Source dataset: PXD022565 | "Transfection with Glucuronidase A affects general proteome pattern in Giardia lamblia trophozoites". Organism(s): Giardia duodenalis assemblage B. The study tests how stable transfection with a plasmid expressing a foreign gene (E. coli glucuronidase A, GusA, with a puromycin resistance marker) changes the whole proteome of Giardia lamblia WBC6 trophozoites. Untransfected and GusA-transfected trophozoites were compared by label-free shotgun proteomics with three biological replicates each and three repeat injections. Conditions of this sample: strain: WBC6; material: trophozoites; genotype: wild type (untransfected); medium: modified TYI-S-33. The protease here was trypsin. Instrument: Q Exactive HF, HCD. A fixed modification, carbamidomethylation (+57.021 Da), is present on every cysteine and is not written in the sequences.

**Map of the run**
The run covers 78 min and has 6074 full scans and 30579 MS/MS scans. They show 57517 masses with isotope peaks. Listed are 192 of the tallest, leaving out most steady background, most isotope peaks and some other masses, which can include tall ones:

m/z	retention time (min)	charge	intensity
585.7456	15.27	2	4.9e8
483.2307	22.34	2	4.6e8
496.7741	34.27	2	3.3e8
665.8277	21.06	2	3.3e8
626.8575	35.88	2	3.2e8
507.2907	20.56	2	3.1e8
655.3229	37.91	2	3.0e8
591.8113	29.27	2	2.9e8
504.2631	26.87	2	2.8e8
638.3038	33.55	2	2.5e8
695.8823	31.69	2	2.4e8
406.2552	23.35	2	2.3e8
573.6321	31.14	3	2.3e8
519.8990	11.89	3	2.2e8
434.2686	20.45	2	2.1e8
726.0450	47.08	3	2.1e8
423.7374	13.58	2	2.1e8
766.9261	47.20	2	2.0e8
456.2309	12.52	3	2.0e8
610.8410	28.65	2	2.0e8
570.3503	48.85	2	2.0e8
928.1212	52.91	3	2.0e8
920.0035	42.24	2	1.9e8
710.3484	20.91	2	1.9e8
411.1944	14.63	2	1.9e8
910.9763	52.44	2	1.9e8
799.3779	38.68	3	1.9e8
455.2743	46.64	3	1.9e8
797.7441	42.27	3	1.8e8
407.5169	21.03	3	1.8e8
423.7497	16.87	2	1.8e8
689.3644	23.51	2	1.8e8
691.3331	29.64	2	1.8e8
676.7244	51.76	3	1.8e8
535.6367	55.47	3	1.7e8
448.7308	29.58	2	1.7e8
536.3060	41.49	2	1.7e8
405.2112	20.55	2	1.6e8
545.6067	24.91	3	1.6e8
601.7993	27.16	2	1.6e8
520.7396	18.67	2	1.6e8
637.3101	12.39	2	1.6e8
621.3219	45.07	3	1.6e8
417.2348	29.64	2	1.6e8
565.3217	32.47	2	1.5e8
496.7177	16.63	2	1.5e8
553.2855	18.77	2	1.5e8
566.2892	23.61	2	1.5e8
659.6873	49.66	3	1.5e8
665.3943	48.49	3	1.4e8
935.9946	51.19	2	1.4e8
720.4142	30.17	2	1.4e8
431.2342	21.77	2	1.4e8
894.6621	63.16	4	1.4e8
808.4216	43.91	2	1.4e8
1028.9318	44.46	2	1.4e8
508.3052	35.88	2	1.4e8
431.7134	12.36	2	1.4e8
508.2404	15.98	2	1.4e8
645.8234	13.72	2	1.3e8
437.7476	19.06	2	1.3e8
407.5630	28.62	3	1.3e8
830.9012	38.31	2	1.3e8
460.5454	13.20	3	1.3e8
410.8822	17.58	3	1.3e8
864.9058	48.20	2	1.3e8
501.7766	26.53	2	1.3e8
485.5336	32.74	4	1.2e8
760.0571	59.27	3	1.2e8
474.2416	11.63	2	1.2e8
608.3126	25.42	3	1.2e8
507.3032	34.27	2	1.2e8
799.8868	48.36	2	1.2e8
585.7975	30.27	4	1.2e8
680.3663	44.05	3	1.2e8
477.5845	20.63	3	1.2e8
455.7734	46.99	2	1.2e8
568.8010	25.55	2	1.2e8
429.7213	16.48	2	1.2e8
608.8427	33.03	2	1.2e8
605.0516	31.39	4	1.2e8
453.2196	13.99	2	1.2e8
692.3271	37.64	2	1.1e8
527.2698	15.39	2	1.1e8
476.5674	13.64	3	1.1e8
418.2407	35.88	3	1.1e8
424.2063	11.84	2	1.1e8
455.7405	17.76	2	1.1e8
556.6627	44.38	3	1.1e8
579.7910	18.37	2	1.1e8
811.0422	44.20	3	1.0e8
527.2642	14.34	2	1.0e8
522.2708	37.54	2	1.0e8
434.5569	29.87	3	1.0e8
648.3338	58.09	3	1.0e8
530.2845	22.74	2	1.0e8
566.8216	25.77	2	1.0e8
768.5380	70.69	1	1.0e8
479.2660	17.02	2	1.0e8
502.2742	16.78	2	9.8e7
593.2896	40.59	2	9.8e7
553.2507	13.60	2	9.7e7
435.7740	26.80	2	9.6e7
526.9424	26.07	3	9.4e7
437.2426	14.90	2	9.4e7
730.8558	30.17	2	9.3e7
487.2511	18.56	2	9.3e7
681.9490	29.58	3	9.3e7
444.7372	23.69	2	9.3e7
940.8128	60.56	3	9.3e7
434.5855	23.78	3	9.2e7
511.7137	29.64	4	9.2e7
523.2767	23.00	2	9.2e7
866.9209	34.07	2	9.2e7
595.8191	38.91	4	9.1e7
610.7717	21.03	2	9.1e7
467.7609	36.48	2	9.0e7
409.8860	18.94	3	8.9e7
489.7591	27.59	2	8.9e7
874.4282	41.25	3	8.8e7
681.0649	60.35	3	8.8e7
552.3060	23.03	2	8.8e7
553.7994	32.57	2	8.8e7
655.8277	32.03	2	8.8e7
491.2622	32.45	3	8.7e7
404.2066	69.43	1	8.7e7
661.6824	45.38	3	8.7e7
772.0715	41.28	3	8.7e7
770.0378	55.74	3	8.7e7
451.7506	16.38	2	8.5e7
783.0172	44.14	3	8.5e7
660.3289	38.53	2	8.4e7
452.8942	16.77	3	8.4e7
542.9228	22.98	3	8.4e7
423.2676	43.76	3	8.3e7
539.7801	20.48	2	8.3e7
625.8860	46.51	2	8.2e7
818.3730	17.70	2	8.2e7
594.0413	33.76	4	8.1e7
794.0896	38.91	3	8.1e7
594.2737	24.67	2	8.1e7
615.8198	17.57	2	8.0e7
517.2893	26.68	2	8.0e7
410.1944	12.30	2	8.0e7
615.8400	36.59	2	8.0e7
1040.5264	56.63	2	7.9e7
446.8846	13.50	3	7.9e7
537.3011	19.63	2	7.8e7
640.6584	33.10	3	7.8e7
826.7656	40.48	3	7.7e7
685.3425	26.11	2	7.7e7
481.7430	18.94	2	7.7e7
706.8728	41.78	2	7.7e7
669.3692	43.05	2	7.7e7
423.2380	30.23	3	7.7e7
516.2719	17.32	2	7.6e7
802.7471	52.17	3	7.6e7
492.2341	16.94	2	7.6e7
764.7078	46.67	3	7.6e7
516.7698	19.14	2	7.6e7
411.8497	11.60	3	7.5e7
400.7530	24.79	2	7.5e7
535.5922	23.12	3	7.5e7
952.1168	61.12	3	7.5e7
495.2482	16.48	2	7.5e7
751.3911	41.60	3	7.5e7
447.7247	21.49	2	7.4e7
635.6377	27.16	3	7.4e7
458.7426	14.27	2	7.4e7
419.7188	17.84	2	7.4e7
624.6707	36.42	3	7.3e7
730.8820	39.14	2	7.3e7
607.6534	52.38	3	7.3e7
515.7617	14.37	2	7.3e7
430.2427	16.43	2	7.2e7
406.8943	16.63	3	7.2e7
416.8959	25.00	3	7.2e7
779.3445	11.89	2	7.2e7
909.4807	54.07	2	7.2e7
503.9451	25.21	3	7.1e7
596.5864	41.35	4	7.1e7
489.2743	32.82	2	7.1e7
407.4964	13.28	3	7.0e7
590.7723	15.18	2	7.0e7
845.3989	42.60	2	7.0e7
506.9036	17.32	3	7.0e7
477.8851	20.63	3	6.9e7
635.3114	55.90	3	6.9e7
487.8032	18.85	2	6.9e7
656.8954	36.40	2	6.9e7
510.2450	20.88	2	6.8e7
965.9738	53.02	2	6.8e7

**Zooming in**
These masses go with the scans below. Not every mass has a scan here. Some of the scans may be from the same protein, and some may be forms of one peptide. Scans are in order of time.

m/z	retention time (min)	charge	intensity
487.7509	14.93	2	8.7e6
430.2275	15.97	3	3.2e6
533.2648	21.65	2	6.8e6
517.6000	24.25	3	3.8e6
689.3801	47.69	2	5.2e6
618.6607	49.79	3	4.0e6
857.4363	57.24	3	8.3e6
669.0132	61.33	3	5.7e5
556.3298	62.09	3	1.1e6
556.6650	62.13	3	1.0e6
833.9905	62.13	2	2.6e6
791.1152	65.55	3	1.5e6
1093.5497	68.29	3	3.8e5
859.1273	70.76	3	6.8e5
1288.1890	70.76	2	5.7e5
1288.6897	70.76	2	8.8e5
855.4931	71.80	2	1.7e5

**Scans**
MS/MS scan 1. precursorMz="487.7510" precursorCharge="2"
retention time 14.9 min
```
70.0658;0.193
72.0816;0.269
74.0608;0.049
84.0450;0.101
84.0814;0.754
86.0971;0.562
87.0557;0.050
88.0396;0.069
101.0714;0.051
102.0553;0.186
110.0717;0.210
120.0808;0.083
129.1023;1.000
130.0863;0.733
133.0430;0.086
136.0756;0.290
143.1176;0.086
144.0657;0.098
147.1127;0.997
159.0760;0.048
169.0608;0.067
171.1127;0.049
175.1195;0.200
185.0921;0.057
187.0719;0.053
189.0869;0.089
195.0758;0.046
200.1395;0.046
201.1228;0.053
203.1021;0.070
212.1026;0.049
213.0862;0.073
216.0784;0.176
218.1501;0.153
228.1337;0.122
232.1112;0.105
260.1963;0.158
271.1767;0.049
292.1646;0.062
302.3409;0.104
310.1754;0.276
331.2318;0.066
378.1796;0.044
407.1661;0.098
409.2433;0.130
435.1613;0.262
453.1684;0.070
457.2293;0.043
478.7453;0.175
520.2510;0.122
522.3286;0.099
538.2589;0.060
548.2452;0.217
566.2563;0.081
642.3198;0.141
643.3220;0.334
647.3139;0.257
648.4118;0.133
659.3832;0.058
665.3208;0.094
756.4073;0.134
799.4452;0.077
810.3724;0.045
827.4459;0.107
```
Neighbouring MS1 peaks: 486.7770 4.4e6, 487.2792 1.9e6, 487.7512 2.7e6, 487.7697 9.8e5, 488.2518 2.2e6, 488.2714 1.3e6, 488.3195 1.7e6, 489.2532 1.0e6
Assignments: 147.1127: y1; 310.1754: y2; 409.2433: y3; 522.3286: y4; 659.3832: y5; 187.0719: b2; 453.1684: b4; 566.2563: b5; 665.3208: b6; 129.1023: y1-H2O; 130.0863: y1-NH3; 292.1646: y2-H2O; 827.4459: y7-H2O; 169.0608: b2-H2O; 435.1613: b4-H2O; 548.2452: b5-H2O; 647.3139: b6-H2O; 810.3724: b7-H2O; 102.0553: a1; 159.0760: a2; 538.2589: a5; 478.7453: precursor-H2O++; 72.0816: V immonium; 84.0450: E-H2O immonium; 84.0814: K-NH3 immonium; 86.0971: L/I immonium; 110.0717: H immonium; 136.0756: Y immonium
First choice: EGEHIVYK
Probability: 99%

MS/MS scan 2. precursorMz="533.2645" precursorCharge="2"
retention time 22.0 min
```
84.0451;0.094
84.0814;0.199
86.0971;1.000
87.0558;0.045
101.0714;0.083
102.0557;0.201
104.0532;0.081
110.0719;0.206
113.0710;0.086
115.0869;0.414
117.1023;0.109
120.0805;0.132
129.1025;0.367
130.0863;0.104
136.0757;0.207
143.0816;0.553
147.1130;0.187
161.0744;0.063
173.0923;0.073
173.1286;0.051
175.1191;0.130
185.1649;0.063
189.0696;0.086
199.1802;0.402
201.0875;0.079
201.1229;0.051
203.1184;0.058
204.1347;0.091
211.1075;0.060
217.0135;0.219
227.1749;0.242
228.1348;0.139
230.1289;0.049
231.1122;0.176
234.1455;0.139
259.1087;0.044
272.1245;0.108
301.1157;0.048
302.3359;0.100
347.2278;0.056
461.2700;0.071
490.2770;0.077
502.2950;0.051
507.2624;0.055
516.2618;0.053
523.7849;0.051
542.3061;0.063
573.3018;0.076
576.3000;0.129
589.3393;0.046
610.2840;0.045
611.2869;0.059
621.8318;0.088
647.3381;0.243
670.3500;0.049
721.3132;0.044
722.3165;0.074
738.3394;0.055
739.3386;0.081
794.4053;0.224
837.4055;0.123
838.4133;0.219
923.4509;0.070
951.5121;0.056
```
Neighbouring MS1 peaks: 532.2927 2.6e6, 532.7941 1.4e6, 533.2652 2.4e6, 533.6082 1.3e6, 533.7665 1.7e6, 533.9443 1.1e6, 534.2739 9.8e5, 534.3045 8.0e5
Assignments: 147.1130: y1; 234.1455: y2; 347.2278: y3; 461.2700: y4; 576.3000: y5; 647.3381: y6; 794.4053: y7; 923.4509: y8; 143.0816: b2; 272.1245: b3; 129.1025: y1-H2O; 130.0863: y1-NH3; 115.0869: a2; 301.1157: internal-ADN; 84.0451: E-H2O immonium; 84.0814: K-NH3 immonium; 86.0971: L/I immonium; 87.0558: N immonium; 102.0557: E immonium; 120.0805: F immonium
First choice: AAEFADNISK
Probability: 99%

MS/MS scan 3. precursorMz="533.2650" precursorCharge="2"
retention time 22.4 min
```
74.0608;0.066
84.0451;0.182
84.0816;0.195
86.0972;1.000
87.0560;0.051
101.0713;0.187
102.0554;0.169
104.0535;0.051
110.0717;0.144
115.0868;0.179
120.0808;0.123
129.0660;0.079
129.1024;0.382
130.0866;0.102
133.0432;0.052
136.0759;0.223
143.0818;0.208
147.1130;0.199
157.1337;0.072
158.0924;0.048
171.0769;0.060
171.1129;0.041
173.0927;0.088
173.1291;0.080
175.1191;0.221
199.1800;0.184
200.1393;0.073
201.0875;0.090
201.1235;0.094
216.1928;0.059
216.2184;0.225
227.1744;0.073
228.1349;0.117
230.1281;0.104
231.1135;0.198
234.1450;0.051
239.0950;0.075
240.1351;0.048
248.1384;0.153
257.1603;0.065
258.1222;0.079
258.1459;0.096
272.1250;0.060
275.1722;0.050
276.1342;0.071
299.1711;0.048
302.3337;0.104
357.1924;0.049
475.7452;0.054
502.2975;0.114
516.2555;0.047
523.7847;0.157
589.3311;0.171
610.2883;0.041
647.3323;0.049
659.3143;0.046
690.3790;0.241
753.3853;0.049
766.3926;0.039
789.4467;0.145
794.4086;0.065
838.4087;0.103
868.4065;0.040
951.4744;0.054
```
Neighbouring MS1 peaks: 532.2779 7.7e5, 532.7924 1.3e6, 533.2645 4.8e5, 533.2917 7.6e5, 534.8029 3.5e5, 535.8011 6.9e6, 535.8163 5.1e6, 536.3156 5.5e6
The same precursor as scan 2 and at about the same time. Shared peaks include scan 2's b2, b3, y1, y2, y6 and y7.
Assignments: 147.1130: y1; 234.1450: y2; 647.3323: y6; 794.4086: y7; 143.0818: b2; 272.1250: b3; 129.1024: y1-H2O; 130.0866: y1-NH3; 115.0868: a2; 84.0451: E-H2O immonium; 84.0816: K-NH3 immonium; 86.0972: L/I immonium; 87.0560: N immonium; 102.0554: E immonium; 120.0808: F immonium
First choice: AAEFADNISK
Probability: 99%

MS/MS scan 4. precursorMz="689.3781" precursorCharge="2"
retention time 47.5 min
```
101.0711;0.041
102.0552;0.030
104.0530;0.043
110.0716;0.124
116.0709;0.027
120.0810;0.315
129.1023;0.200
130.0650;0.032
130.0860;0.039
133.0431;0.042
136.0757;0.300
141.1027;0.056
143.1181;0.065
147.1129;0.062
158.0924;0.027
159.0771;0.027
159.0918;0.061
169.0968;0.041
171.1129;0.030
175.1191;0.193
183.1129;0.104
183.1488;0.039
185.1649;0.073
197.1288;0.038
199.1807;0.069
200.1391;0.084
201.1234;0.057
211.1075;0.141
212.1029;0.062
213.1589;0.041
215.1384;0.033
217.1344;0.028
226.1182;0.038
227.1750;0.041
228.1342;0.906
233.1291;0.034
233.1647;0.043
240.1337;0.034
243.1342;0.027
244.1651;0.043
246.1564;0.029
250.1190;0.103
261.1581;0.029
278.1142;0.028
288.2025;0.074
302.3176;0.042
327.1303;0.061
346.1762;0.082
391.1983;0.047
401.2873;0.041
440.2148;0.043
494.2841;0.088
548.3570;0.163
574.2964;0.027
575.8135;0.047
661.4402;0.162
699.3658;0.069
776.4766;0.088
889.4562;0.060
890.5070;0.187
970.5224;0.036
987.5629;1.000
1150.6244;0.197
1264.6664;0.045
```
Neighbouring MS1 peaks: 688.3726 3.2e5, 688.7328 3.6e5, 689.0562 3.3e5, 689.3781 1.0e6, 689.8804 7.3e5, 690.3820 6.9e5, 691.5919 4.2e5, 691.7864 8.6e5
Assignments: 175.1191: y1; 288.2025: y2; 401.2873: y3; 548.3570: y4; 661.4402: y5; 890.5070: y7; 987.5629: y8; 494.2841: y8++; 1150.6244: y9; 575.8135: y9++; 1264.6664: y10; 228.1342: b2; 391.1983: b3; 158.0924: y1-NH3; 211.1075: b2-NH3; 200.1391: a2; 199.1807: internal-LI-CO; 212.1029: internal-PN; 227.1750: internal-LI; 233.1647: internal-IF-CO; 250.1190: internal-NY-CO; 261.1581: internal-IF; 278.1142: internal-NY; 327.1303: internal-PND; 440.2148: internal-PNDI; 120.0810: F immonium; 136.0757: Y immonium
First choice: INYPNDIFLIR
Probability: 99%

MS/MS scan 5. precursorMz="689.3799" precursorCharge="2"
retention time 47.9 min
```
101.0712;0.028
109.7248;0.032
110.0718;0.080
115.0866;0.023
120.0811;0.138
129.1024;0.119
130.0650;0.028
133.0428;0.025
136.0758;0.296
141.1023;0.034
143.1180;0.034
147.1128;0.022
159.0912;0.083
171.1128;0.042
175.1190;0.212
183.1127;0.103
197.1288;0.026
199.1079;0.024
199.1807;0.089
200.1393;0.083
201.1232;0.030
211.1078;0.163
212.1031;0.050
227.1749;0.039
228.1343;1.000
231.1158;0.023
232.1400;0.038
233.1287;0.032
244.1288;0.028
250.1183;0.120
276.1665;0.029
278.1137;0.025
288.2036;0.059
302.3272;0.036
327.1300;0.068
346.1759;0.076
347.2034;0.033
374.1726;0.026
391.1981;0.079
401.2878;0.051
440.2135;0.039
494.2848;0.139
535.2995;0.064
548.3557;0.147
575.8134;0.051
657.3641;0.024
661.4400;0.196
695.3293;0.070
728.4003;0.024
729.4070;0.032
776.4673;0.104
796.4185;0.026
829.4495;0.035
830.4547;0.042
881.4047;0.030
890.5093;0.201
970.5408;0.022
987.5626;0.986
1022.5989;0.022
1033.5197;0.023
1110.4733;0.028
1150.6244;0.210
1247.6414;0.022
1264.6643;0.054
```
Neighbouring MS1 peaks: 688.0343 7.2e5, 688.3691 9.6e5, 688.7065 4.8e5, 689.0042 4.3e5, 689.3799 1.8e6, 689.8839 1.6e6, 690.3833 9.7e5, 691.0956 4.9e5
Same precursor as scan 4 and at about the same time. The peaks in common include that scan's y4, y5, y7, y8, y8++, y9, y9++ and y10.
Assignments: 175.1190: y1; 288.2036: y2; 401.2878: y3; 548.3557: y4; 661.4400: y5; 776.4673: y6; 890.5093: y7; 987.5626: y8; 494.2848: y8++; 1150.6244: y9; 575.8134: y9++; 1264.6643: y10; 228.1343: b2; 391.1981: b3; 970.5408: y8-NH3; 1247.6414: y10-NH3; 211.1078: b2-NH3; 374.1726: b3-NH3; 200.1393: a2; 199.1807: internal-LI-CO; 212.1031: internal-PN; 227.1749: internal-LI; 250.1183: internal-NY-CO; 278.1137: internal-NY; 327.1300: internal-PND; 440.2135: internal-PNDI; 120.0811: F immonium; 136.0758: Y immonium
First choice: INYPNDIFLIR
Probability: 99%

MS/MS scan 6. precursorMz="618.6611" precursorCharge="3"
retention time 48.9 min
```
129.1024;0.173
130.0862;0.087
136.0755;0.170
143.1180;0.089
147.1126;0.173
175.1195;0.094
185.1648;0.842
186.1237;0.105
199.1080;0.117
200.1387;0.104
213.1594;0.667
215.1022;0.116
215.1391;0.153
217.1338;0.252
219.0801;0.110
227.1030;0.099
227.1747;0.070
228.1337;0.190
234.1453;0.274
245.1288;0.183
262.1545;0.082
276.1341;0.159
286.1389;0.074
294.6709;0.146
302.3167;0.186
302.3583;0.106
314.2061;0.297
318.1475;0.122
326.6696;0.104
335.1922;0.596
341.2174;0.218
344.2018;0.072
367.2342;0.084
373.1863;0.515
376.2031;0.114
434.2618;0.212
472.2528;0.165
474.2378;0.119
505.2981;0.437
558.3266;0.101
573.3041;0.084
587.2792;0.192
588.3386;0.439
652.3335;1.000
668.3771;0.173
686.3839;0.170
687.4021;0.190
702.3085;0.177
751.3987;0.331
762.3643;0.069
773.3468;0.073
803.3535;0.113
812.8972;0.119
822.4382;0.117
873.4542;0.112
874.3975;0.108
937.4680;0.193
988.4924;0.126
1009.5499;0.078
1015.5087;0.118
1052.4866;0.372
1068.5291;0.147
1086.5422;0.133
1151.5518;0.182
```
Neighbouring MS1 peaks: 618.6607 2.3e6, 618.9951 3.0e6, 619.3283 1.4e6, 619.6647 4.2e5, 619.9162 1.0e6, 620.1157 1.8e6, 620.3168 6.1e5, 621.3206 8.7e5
Assignments: -
First choice: unknown

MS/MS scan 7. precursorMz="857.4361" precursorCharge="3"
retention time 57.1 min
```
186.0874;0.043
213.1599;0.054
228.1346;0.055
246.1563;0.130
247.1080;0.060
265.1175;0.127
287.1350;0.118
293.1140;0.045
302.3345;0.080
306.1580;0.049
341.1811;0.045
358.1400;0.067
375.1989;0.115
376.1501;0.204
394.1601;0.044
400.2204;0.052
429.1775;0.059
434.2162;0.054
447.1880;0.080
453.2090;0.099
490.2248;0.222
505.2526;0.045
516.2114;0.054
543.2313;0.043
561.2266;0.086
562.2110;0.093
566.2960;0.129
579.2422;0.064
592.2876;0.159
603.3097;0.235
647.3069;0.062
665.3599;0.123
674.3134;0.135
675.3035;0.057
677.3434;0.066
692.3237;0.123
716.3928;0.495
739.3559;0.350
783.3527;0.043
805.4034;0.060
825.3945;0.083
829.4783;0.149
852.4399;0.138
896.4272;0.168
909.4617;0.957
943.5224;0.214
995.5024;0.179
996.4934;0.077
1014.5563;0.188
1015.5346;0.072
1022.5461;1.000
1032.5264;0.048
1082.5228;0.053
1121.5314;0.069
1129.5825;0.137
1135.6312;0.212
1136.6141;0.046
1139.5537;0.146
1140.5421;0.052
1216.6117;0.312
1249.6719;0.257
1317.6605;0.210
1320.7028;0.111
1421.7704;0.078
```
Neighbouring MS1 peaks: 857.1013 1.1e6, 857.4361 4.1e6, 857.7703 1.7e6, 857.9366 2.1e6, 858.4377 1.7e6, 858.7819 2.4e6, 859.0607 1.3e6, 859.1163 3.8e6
Assignments: 246.1563: y2; 375.1989: y3; 490.2248: y4; 603.3097: y5; 716.3928: y6; 829.4783: y7; 943.5224: y8; 1014.5563: y9; 1129.5825: y10; 1216.6117: y11; 1317.6605: y12; 453.2090: b4; 566.2960: b5; 665.3599: b6; 825.3945: b7; 896.4272: b8; 995.5024: b9; 1082.5228: b10; 1139.5537: b11; 677.3434: b13++; 1121.5314: b11-H2O
First choice: IDSHIVCAVSGLTSDANILIDEAR via the M+1 peak
Probability: 99%
Protein: 20S proteasome alpha subunit 3/26S proteasome subunit alpha 7 (QR46_3182, A0A132NS56)

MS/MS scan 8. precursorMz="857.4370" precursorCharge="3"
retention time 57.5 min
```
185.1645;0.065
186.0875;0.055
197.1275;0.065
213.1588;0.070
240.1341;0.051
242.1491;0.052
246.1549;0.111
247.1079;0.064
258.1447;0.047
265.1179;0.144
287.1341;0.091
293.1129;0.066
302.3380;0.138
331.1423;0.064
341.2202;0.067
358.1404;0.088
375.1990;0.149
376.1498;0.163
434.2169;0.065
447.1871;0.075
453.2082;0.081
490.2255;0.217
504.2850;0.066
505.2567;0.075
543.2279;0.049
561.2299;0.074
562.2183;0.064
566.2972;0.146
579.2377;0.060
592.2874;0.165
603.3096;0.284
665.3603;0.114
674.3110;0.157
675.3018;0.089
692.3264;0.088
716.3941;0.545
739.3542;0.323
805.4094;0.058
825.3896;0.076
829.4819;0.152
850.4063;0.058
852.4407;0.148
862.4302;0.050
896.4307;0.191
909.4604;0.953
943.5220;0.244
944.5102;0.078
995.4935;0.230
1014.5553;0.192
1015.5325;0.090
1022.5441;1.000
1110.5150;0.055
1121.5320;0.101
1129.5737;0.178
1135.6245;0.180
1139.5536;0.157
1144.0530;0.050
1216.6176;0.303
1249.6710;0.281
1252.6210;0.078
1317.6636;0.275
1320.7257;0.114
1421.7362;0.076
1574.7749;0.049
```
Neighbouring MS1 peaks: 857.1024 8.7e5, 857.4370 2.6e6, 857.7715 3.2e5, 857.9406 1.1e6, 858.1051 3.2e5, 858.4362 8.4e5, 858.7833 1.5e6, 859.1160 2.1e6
Assignments: 246.1549: y2; 375.1990: y3; 490.2255: y4; 603.3096: y5; 716.3941: y6; 829.4819: y7; 943.5220: y8; 1014.5553: y9; 1129.5737: y10; 1216.6176: y11; 1317.6636: y12; 453.2082: b4; 566.2972: b5; 665.3603: b6; 825.3896: b7; 896.4307: b8; 995.4935: b9; 1139.5536: b11; 1252.6210: b12; 1121.5320: b11-H2O; 240.1341: internal-AVS-H2O; 258.1447: internal-AVS; 331.1423: internal-VCA; 341.2202: internal-NIL
First choice: IDSHIVCAVSGLTSDANILIDEAR via the M+1 peak
Probability: 99%
Protein: 20S proteasome alpha subunit 3/26S proteasome subunit alpha 7 (QR46_3182, A0A132NS56)

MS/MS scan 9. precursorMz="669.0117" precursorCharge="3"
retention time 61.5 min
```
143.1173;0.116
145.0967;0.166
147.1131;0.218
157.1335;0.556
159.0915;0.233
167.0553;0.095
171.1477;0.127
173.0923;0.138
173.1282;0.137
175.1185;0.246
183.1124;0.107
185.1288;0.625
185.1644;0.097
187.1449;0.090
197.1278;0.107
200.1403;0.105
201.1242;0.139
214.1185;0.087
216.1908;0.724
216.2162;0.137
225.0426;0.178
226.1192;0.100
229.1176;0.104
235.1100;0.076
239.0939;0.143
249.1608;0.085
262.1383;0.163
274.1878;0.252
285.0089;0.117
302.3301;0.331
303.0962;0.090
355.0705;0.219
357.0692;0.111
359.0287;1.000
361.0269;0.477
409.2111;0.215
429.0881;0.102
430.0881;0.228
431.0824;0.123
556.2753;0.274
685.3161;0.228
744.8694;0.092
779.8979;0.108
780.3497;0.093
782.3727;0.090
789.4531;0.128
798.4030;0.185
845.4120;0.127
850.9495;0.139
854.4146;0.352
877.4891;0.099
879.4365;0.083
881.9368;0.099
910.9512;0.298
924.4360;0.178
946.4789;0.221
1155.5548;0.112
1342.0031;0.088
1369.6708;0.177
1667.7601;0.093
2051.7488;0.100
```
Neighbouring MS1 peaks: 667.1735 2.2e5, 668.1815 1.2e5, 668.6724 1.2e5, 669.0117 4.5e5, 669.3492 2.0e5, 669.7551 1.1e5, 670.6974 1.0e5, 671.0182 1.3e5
Assignments: 147.1131: y1; 262.1383: y2; 409.2111: y3; 556.2753: y4; 685.3161: y5; 798.4030: y6; 1155.5548: y9; 1369.6708: y11; 782.3727: y13++; 854.4146: y15++; 910.9512: y16++; 946.4789: y17++; 185.1288: b2; 744.8694: y12-H2O++; 845.4120: y15-H2O++; 157.1335: a2
First choice: IAIGSGHTIEEVLEFFDK
Probability: 99%

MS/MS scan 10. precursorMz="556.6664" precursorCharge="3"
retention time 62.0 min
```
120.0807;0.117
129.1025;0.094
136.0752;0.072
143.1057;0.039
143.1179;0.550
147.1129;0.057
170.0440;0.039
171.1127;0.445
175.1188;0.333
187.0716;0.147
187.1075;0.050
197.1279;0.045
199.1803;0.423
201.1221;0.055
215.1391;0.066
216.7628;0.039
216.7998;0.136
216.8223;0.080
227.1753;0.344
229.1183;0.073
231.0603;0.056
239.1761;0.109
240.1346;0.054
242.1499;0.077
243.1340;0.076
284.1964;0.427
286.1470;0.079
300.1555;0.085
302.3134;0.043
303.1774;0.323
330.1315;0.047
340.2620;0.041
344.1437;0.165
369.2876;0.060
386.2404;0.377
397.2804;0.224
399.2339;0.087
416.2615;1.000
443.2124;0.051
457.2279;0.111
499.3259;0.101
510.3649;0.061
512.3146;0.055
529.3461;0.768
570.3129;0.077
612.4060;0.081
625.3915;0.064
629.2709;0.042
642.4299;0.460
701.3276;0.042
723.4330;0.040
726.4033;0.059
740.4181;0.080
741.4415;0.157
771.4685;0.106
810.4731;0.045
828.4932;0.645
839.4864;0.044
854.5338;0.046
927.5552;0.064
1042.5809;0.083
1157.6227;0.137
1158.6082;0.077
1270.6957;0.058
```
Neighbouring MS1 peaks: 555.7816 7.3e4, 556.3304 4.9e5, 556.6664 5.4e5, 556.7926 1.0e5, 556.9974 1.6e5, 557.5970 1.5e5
Assignments: 175.1188: y1; 303.1774: y2; 416.2615: y3; 529.3461: y4; 642.4299: y5; 771.4685: y6; 386.2404: y6++; 828.4932: y7; 927.5552: y8; 1042.5809: y9; 1157.6227: y10; 1270.6957: y11; 171.1127: b2; 284.1964: b3; 397.2804: b4; 510.3649: b5; 625.3915: b6; 740.4181: b7; 839.4864: b8; 286.1470: y2-NH3; 399.2339: y3-NH3; 512.3146: y4-NH3; 143.1179: a2; 369.2876: a4; 187.0716: internal-GE; 199.1803: internal-IL-CO; 201.1221: internal-LD-CO; 215.1391: internal-EL-CO; 227.1753: internal-IL; 229.1183: internal-LD; 231.0603: internal-DD; 242.1499: internal-LQ; 243.1340: internal-EL; 300.1555: internal-GEL; 330.1315: internal-DDV; 340.2620: internal-ILL; 344.1437: internal-LDD; 443.2124: internal-LDDV; 457.2279: internal-LLDD
First choice: AVILLDDVGELILQR via the M+1 peak
Probability: 99%

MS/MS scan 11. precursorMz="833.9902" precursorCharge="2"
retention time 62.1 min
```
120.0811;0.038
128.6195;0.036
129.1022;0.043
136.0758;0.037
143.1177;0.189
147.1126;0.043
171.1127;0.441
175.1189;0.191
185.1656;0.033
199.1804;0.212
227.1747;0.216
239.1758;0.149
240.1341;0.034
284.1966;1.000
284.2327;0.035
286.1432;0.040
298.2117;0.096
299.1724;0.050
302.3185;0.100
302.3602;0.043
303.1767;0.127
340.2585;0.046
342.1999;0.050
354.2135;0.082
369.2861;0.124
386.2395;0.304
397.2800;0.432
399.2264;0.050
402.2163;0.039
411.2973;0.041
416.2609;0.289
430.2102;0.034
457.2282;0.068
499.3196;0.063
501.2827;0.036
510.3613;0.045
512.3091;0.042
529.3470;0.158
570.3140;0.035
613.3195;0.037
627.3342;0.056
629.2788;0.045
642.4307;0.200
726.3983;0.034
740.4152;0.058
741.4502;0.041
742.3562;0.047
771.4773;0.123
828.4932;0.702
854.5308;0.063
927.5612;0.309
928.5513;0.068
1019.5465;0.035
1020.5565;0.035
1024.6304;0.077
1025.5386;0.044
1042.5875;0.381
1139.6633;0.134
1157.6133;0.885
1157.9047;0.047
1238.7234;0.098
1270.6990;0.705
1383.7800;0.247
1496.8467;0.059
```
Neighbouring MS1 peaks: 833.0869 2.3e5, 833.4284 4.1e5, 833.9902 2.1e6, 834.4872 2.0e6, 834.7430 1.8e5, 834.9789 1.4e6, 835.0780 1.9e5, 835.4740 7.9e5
Assignments: 175.1189: y1; 303.1767: y2; 416.2609: y3; 529.3470: y4; 642.4307: y5; 771.4773: y6; 828.4932: y7; 927.5612: y8; 1042.5875: y9; 1157.6133: y10; 1270.6990: y11; 1383.7800: y12; 171.1127: b2; 284.1966: b3; 397.2800: b4; 510.3613: b5; 740.4152: b7; 627.3342: y11-NH3++; 143.1177: a2; 369.2861: a4; 199.1804: internal-IL-CO; 227.1747: internal-IL; 340.2585: internal-ILL; 342.1999: internal-LLD; 399.2264: internal-VGEL; 457.2282: internal-LLDD
First choice: AVILLDDVGELILQR
Probability: 99%
Likely also present: AGLGMVDGLLEILPAAK (2+, m/z 834.48): 147.1126: y1; 299.1724: b4; 386.2395: y4; 430.2102: b5; 499.3196: y5; 741.4502: y7; 854.5308: y8; 1139.6633: y11

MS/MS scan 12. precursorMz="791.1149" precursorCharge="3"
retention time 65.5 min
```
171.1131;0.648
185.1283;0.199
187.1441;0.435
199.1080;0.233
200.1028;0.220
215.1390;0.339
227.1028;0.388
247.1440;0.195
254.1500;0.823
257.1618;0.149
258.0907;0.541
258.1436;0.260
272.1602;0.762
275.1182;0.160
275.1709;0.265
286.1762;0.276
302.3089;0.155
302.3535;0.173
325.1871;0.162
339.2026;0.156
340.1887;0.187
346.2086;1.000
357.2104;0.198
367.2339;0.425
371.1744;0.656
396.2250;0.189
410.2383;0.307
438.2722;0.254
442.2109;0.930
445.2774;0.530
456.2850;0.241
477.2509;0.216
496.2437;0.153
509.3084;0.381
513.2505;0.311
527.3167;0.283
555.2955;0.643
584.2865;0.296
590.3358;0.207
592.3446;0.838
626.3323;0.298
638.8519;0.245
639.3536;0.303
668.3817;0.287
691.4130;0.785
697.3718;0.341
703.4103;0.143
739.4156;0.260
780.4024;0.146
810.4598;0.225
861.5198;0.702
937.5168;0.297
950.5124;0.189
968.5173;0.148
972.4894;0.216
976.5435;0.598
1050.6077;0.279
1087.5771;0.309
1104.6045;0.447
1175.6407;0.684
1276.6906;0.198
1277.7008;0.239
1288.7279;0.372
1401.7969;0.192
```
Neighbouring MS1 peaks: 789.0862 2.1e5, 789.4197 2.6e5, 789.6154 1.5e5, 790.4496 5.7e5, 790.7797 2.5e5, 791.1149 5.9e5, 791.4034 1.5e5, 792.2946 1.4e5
Assignments: 275.1709: y2; 346.2086: y3; 445.2774: y4; 592.3446: y5; 691.4130: y6; 861.5198: y8; 976.5435: y9; 1104.6045: y10; 1175.6407: y11; 1288.7279: y12; 1401.7969: y13; 171.1131: b2; 272.1602: b3; 456.2850: b5; 527.3167: b6; 968.5173: b10; 257.1618: y2-H2O; 258.1436: y2-NH3; 1087.5771: y10-NH3; 254.1500: b3-H2O; 367.2339: b4-H2O; 438.2722: b5-H2O; 509.3084: b6-H2O; 950.5124: b10-H2O; 185.1283: internal-IA; 187.1441: internal-TI-CO; 200.1028: internal-AQ; 215.1390: internal-TI; 247.1440: internal-VF; 258.0907: internal-PC; 286.1762: internal-TIA; 357.2104: internal-TIAA; 371.1744: internal-PCL; 442.2109: internal-APCL; 555.2955: internal-PCLAI; 668.3817: internal-PCLAIL
First choice: AVTIAAPCLAILAQDGIVFVAQK via the M+2 peak
Probability: 99%
Protein: 20S proteasome alpha subunit 3/26S proteasome subunit alpha 7 (QR46_3182, A0A132NS56)

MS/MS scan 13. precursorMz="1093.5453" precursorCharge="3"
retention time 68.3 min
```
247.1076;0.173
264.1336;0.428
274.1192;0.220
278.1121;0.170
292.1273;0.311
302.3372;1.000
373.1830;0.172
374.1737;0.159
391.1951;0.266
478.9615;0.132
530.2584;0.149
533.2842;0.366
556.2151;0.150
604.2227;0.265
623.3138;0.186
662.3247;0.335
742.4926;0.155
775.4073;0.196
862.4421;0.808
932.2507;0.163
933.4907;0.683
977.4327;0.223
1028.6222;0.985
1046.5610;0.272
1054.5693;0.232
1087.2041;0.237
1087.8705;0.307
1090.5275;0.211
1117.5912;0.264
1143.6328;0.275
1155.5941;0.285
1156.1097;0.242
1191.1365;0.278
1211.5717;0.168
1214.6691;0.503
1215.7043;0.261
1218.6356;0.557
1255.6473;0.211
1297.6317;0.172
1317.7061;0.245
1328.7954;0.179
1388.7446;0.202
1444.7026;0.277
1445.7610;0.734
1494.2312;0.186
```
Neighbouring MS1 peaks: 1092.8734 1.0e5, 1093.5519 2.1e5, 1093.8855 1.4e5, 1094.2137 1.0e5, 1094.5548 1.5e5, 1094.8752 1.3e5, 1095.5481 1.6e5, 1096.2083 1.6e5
Assignments: 1028.6222: y9; 1143.6328: y10; 1214.6691: y11; 1054.5693: y19++; 1155.5941: y21++; 1191.1365: y22++; 1255.6473: y23++; 292.1273: b2; 391.1951: b3; 274.1192: b2-H2O; 373.1830: b3-H2O; 374.1737: b3-NH3; 604.2227: b5-NH3; 264.1336: a2; 1087.2041: precursor-H2O+++
First choice: QYVDDFEAAMSILDNTHIADPFLIVNVAR via the M+1 peak
Probability: 90%

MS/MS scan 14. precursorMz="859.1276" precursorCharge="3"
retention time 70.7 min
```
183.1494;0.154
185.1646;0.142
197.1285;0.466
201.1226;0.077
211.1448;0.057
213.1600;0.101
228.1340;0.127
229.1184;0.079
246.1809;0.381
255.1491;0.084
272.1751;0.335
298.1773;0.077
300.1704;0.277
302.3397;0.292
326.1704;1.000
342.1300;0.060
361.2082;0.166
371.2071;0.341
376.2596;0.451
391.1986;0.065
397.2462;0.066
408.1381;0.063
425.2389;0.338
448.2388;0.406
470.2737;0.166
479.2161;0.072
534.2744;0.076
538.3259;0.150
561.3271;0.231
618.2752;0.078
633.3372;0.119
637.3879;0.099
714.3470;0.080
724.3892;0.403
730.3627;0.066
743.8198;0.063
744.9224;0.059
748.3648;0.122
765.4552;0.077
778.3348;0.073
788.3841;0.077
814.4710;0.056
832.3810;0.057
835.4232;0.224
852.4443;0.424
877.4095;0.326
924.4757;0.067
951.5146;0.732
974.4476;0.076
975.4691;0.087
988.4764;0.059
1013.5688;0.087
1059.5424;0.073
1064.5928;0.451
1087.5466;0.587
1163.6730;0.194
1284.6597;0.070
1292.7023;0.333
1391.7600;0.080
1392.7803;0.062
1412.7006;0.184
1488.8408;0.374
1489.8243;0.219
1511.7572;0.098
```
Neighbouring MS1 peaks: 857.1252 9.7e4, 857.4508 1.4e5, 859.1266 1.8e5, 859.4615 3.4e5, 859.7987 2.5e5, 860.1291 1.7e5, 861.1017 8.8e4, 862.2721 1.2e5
Assignments: 246.1809: y2; 361.2082: y3; 448.2388: y4; 561.3271: y5; 724.3892: y6; 852.4443: y7; 951.5146: y8; 1064.5928: y9; 1163.6730: y10; 1292.7023: y11; 1391.7600: y12; 1488.8408: y13; 744.9224: y13++; 300.1704: b2; 371.2071: b3; 470.2737: b4; 633.3372: b5; 748.3648: b6; 877.4095: b7; 974.4476: b8; 1087.5466: b9; 1412.7006: b12; 1511.7572: b13; 835.4232: y7-NH3; 730.3627: b6-H2O; 272.1751: a2; 1059.5424: a9; 183.1494: internal-PI-CO; 185.1646: internal-VL-CO; 197.1285: internal-PV; 201.1226: internal-IS; 211.1448: internal-PI; 213.1600: internal-VL; 228.1340: internal-VQ; 229.1184: internal-VE; 326.1704: internal-PVE; 342.1300: internal-DEP; 391.1986: internal-VQY; 408.1381: internal-YDE; 425.2389: internal-PVEV; 479.2161: internal-YISD; 538.3259: internal-PVEVL; 637.3879: internal-PVEVLV
First choice: WLAVYDEPIPVEVLVQYISDVK
Probability: 99%
Protein: 20S proteasome alpha subunit 3/26S proteasome subunit alpha 7 (QR46_3182, A0A132NS56)

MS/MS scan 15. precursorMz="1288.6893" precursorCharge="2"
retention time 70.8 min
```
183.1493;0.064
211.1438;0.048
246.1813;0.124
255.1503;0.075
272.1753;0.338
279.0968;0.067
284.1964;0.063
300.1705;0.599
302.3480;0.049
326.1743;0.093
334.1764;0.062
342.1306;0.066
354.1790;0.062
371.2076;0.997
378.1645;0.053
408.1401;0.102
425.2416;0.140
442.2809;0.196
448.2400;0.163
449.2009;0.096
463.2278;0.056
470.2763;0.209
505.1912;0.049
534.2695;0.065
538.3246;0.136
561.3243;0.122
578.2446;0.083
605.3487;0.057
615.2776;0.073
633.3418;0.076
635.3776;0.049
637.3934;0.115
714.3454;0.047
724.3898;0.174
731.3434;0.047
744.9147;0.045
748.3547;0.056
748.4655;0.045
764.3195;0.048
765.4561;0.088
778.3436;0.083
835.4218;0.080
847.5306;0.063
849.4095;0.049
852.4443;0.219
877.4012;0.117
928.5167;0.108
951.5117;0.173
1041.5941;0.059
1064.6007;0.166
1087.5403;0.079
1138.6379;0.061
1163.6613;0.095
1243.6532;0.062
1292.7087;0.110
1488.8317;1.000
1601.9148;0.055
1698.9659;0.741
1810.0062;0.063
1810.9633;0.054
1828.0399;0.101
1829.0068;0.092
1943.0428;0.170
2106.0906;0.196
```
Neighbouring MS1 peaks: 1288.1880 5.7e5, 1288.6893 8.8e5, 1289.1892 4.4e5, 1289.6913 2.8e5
Assignments: 246.1813: y2; 448.2400: y4; 561.3243: y5; 724.3898: y6; 852.4443: y7; 951.5117: y8; 1064.6007: y9; 1163.6613: y10; 1292.7087: y11; 1488.8317: y13; 744.9147: y13++; 1601.9148: y14; 1698.9659: y15; 1943.0428: y17; 2106.0906: y18; 300.1705: b2; 371.2076: b3; 470.2763: b4; 633.3418: b5; 748.3547: b6; 877.4012: b7; 1087.5403: b9; 835.4218: y7-NH3; 1810.0062: y16-H2O; 1810.9633: y16-NH3; 272.1753: a2; 442.2809: a4; 605.3487: a5; 849.4095: a7; 183.1493: internal-PI-CO; 211.1438: internal-PI; 279.0968: internal-YD; 284.1964: internal-LAV; 334.1764: internal-AVY; 342.1306: internal-DEP; 378.1645: internal-VYD; 408.1401: internal-YDE; 425.2416: internal-PVEV; 449.2009: internal-AVYD; 505.1912: internal-YDEP; 538.3246: internal-PVEVL; 635.3776: internal-PIPVEV; 637.3934: internal-PVEVLV
First choice: WLAVYDEPIPVEVLVQYISDVK via the M+1 peak
Probability: 99%
Protein: 20S proteasome alpha subunit 3/26S proteasome subunit alpha 7 (QR46_3182, A0A132NS56)

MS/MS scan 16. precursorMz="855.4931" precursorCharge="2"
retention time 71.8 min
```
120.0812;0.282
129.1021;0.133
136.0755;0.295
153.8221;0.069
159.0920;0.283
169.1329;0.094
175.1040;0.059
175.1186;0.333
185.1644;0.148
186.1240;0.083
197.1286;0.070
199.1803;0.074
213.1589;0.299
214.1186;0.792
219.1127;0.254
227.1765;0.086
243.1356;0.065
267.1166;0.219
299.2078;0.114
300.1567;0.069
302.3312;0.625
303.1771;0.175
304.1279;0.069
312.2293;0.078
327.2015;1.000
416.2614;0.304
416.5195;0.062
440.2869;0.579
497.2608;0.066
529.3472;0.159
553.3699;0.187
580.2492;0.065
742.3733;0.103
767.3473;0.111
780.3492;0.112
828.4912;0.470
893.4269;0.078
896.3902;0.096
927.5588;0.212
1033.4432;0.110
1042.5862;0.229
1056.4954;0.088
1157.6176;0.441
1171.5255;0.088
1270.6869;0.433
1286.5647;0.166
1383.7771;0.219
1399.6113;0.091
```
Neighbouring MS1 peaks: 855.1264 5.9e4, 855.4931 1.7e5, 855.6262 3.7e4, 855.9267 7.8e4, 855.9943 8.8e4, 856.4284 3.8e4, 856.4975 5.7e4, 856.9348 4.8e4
Compared with scan 11, the neutral mass is about 43.01 Da heavier. The peaks in common include scan 11's y3, y4, y7, y8, y9, y10, y11 and y12. Shifted by that mass: scan 11's b2 to 214.1186, b3 to 327.2015, b4 to 440.2869, b5 to 553.3699.
Assignments: 175.1186: y1; 303.1771: y2; 416.2614: y3; 529.3472: y4; 828.4912: y7; 927.5588: y8; 1042.5862: y9; 1157.6176: y10; 1270.6869: y11; 1383.7771: y12; 214.1186: b2; 327.2015: b3; 440.2869: b4; 553.3699: b5; 186.1240: a2; 299.2078: a3; 185.1644: internal-VI-CO; 199.1803: internal-IL-CO; 213.1589: internal-VI; 227.1765: internal-IL; 243.1356: internal-EL; 300.1567: internal-GEL
First choice: (carb)-AVILLDDVGELILQR
Probability: 85%
Other possibilities: none of these [15%]

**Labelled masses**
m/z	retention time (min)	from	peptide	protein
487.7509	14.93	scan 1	EGEHIVYK	-
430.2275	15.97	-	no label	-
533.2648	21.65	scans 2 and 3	AAEFADNISK	-
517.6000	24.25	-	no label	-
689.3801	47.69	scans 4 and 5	INYPNDIFLIR	-
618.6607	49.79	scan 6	no label	-
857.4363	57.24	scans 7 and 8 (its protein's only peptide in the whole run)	IDSHIVCAVSGLTSDANILIDEAR via the M+1 peak	20S proteasome alpha subunit 3/26S proteasome subunit alpha 7 (A0A132NS56) (rests on one peptide)
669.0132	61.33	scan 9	IAIGSGHTIEEVLEFFDK	-
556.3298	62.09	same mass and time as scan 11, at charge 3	AVILLDDVGELILQR	-
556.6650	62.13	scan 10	AVILLDDVGELILQR via the M+1 peak	-
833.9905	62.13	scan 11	AVILLDDVGELILQR	-
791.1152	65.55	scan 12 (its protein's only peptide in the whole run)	AVTIAAPCLAILAQDGIVFVAQK via the M+2 peak	20S proteasome alpha subunit 3/26S proteasome subunit alpha 7 (A0A132NS56) (rests on one peptide)
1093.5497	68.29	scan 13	QYVDDFEAAMSILDNTHIADPFLIVNVAR via the M+1 peak	-
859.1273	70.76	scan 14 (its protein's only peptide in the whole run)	WLAVYDEPIPVEVLVQYISDVK	20S proteasome alpha subunit 3/26S proteasome subunit alpha 7 (A0A132NS56) (rests on one peptide)
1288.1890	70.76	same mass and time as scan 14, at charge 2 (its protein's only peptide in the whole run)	WLAVYDEPIPVEVLVQYISDVK	20S proteasome alpha subunit 3/26S proteasome subunit alpha 7 (A0A132NS56) (rests on one peptide)
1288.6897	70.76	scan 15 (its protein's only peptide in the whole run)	WLAVYDEPIPVEVLVQYISDVK via the M+1 peak	20S proteasome alpha subunit 3/26S proteasome subunit alpha 7 (A0A132NS56) (rests on one peptide)
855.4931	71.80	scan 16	(carb)-AVILLDDVGELILQR	-

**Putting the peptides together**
- Scans 7, 8, 12, 14 and 15: 3 peptides of 20S proteasome alpha subunit 3/26S proteasome subunit alpha 7 (QR46_3182, A0A132NS56). These scans cover residues 26-48, 66-89 and 95-116 of its 244 residues.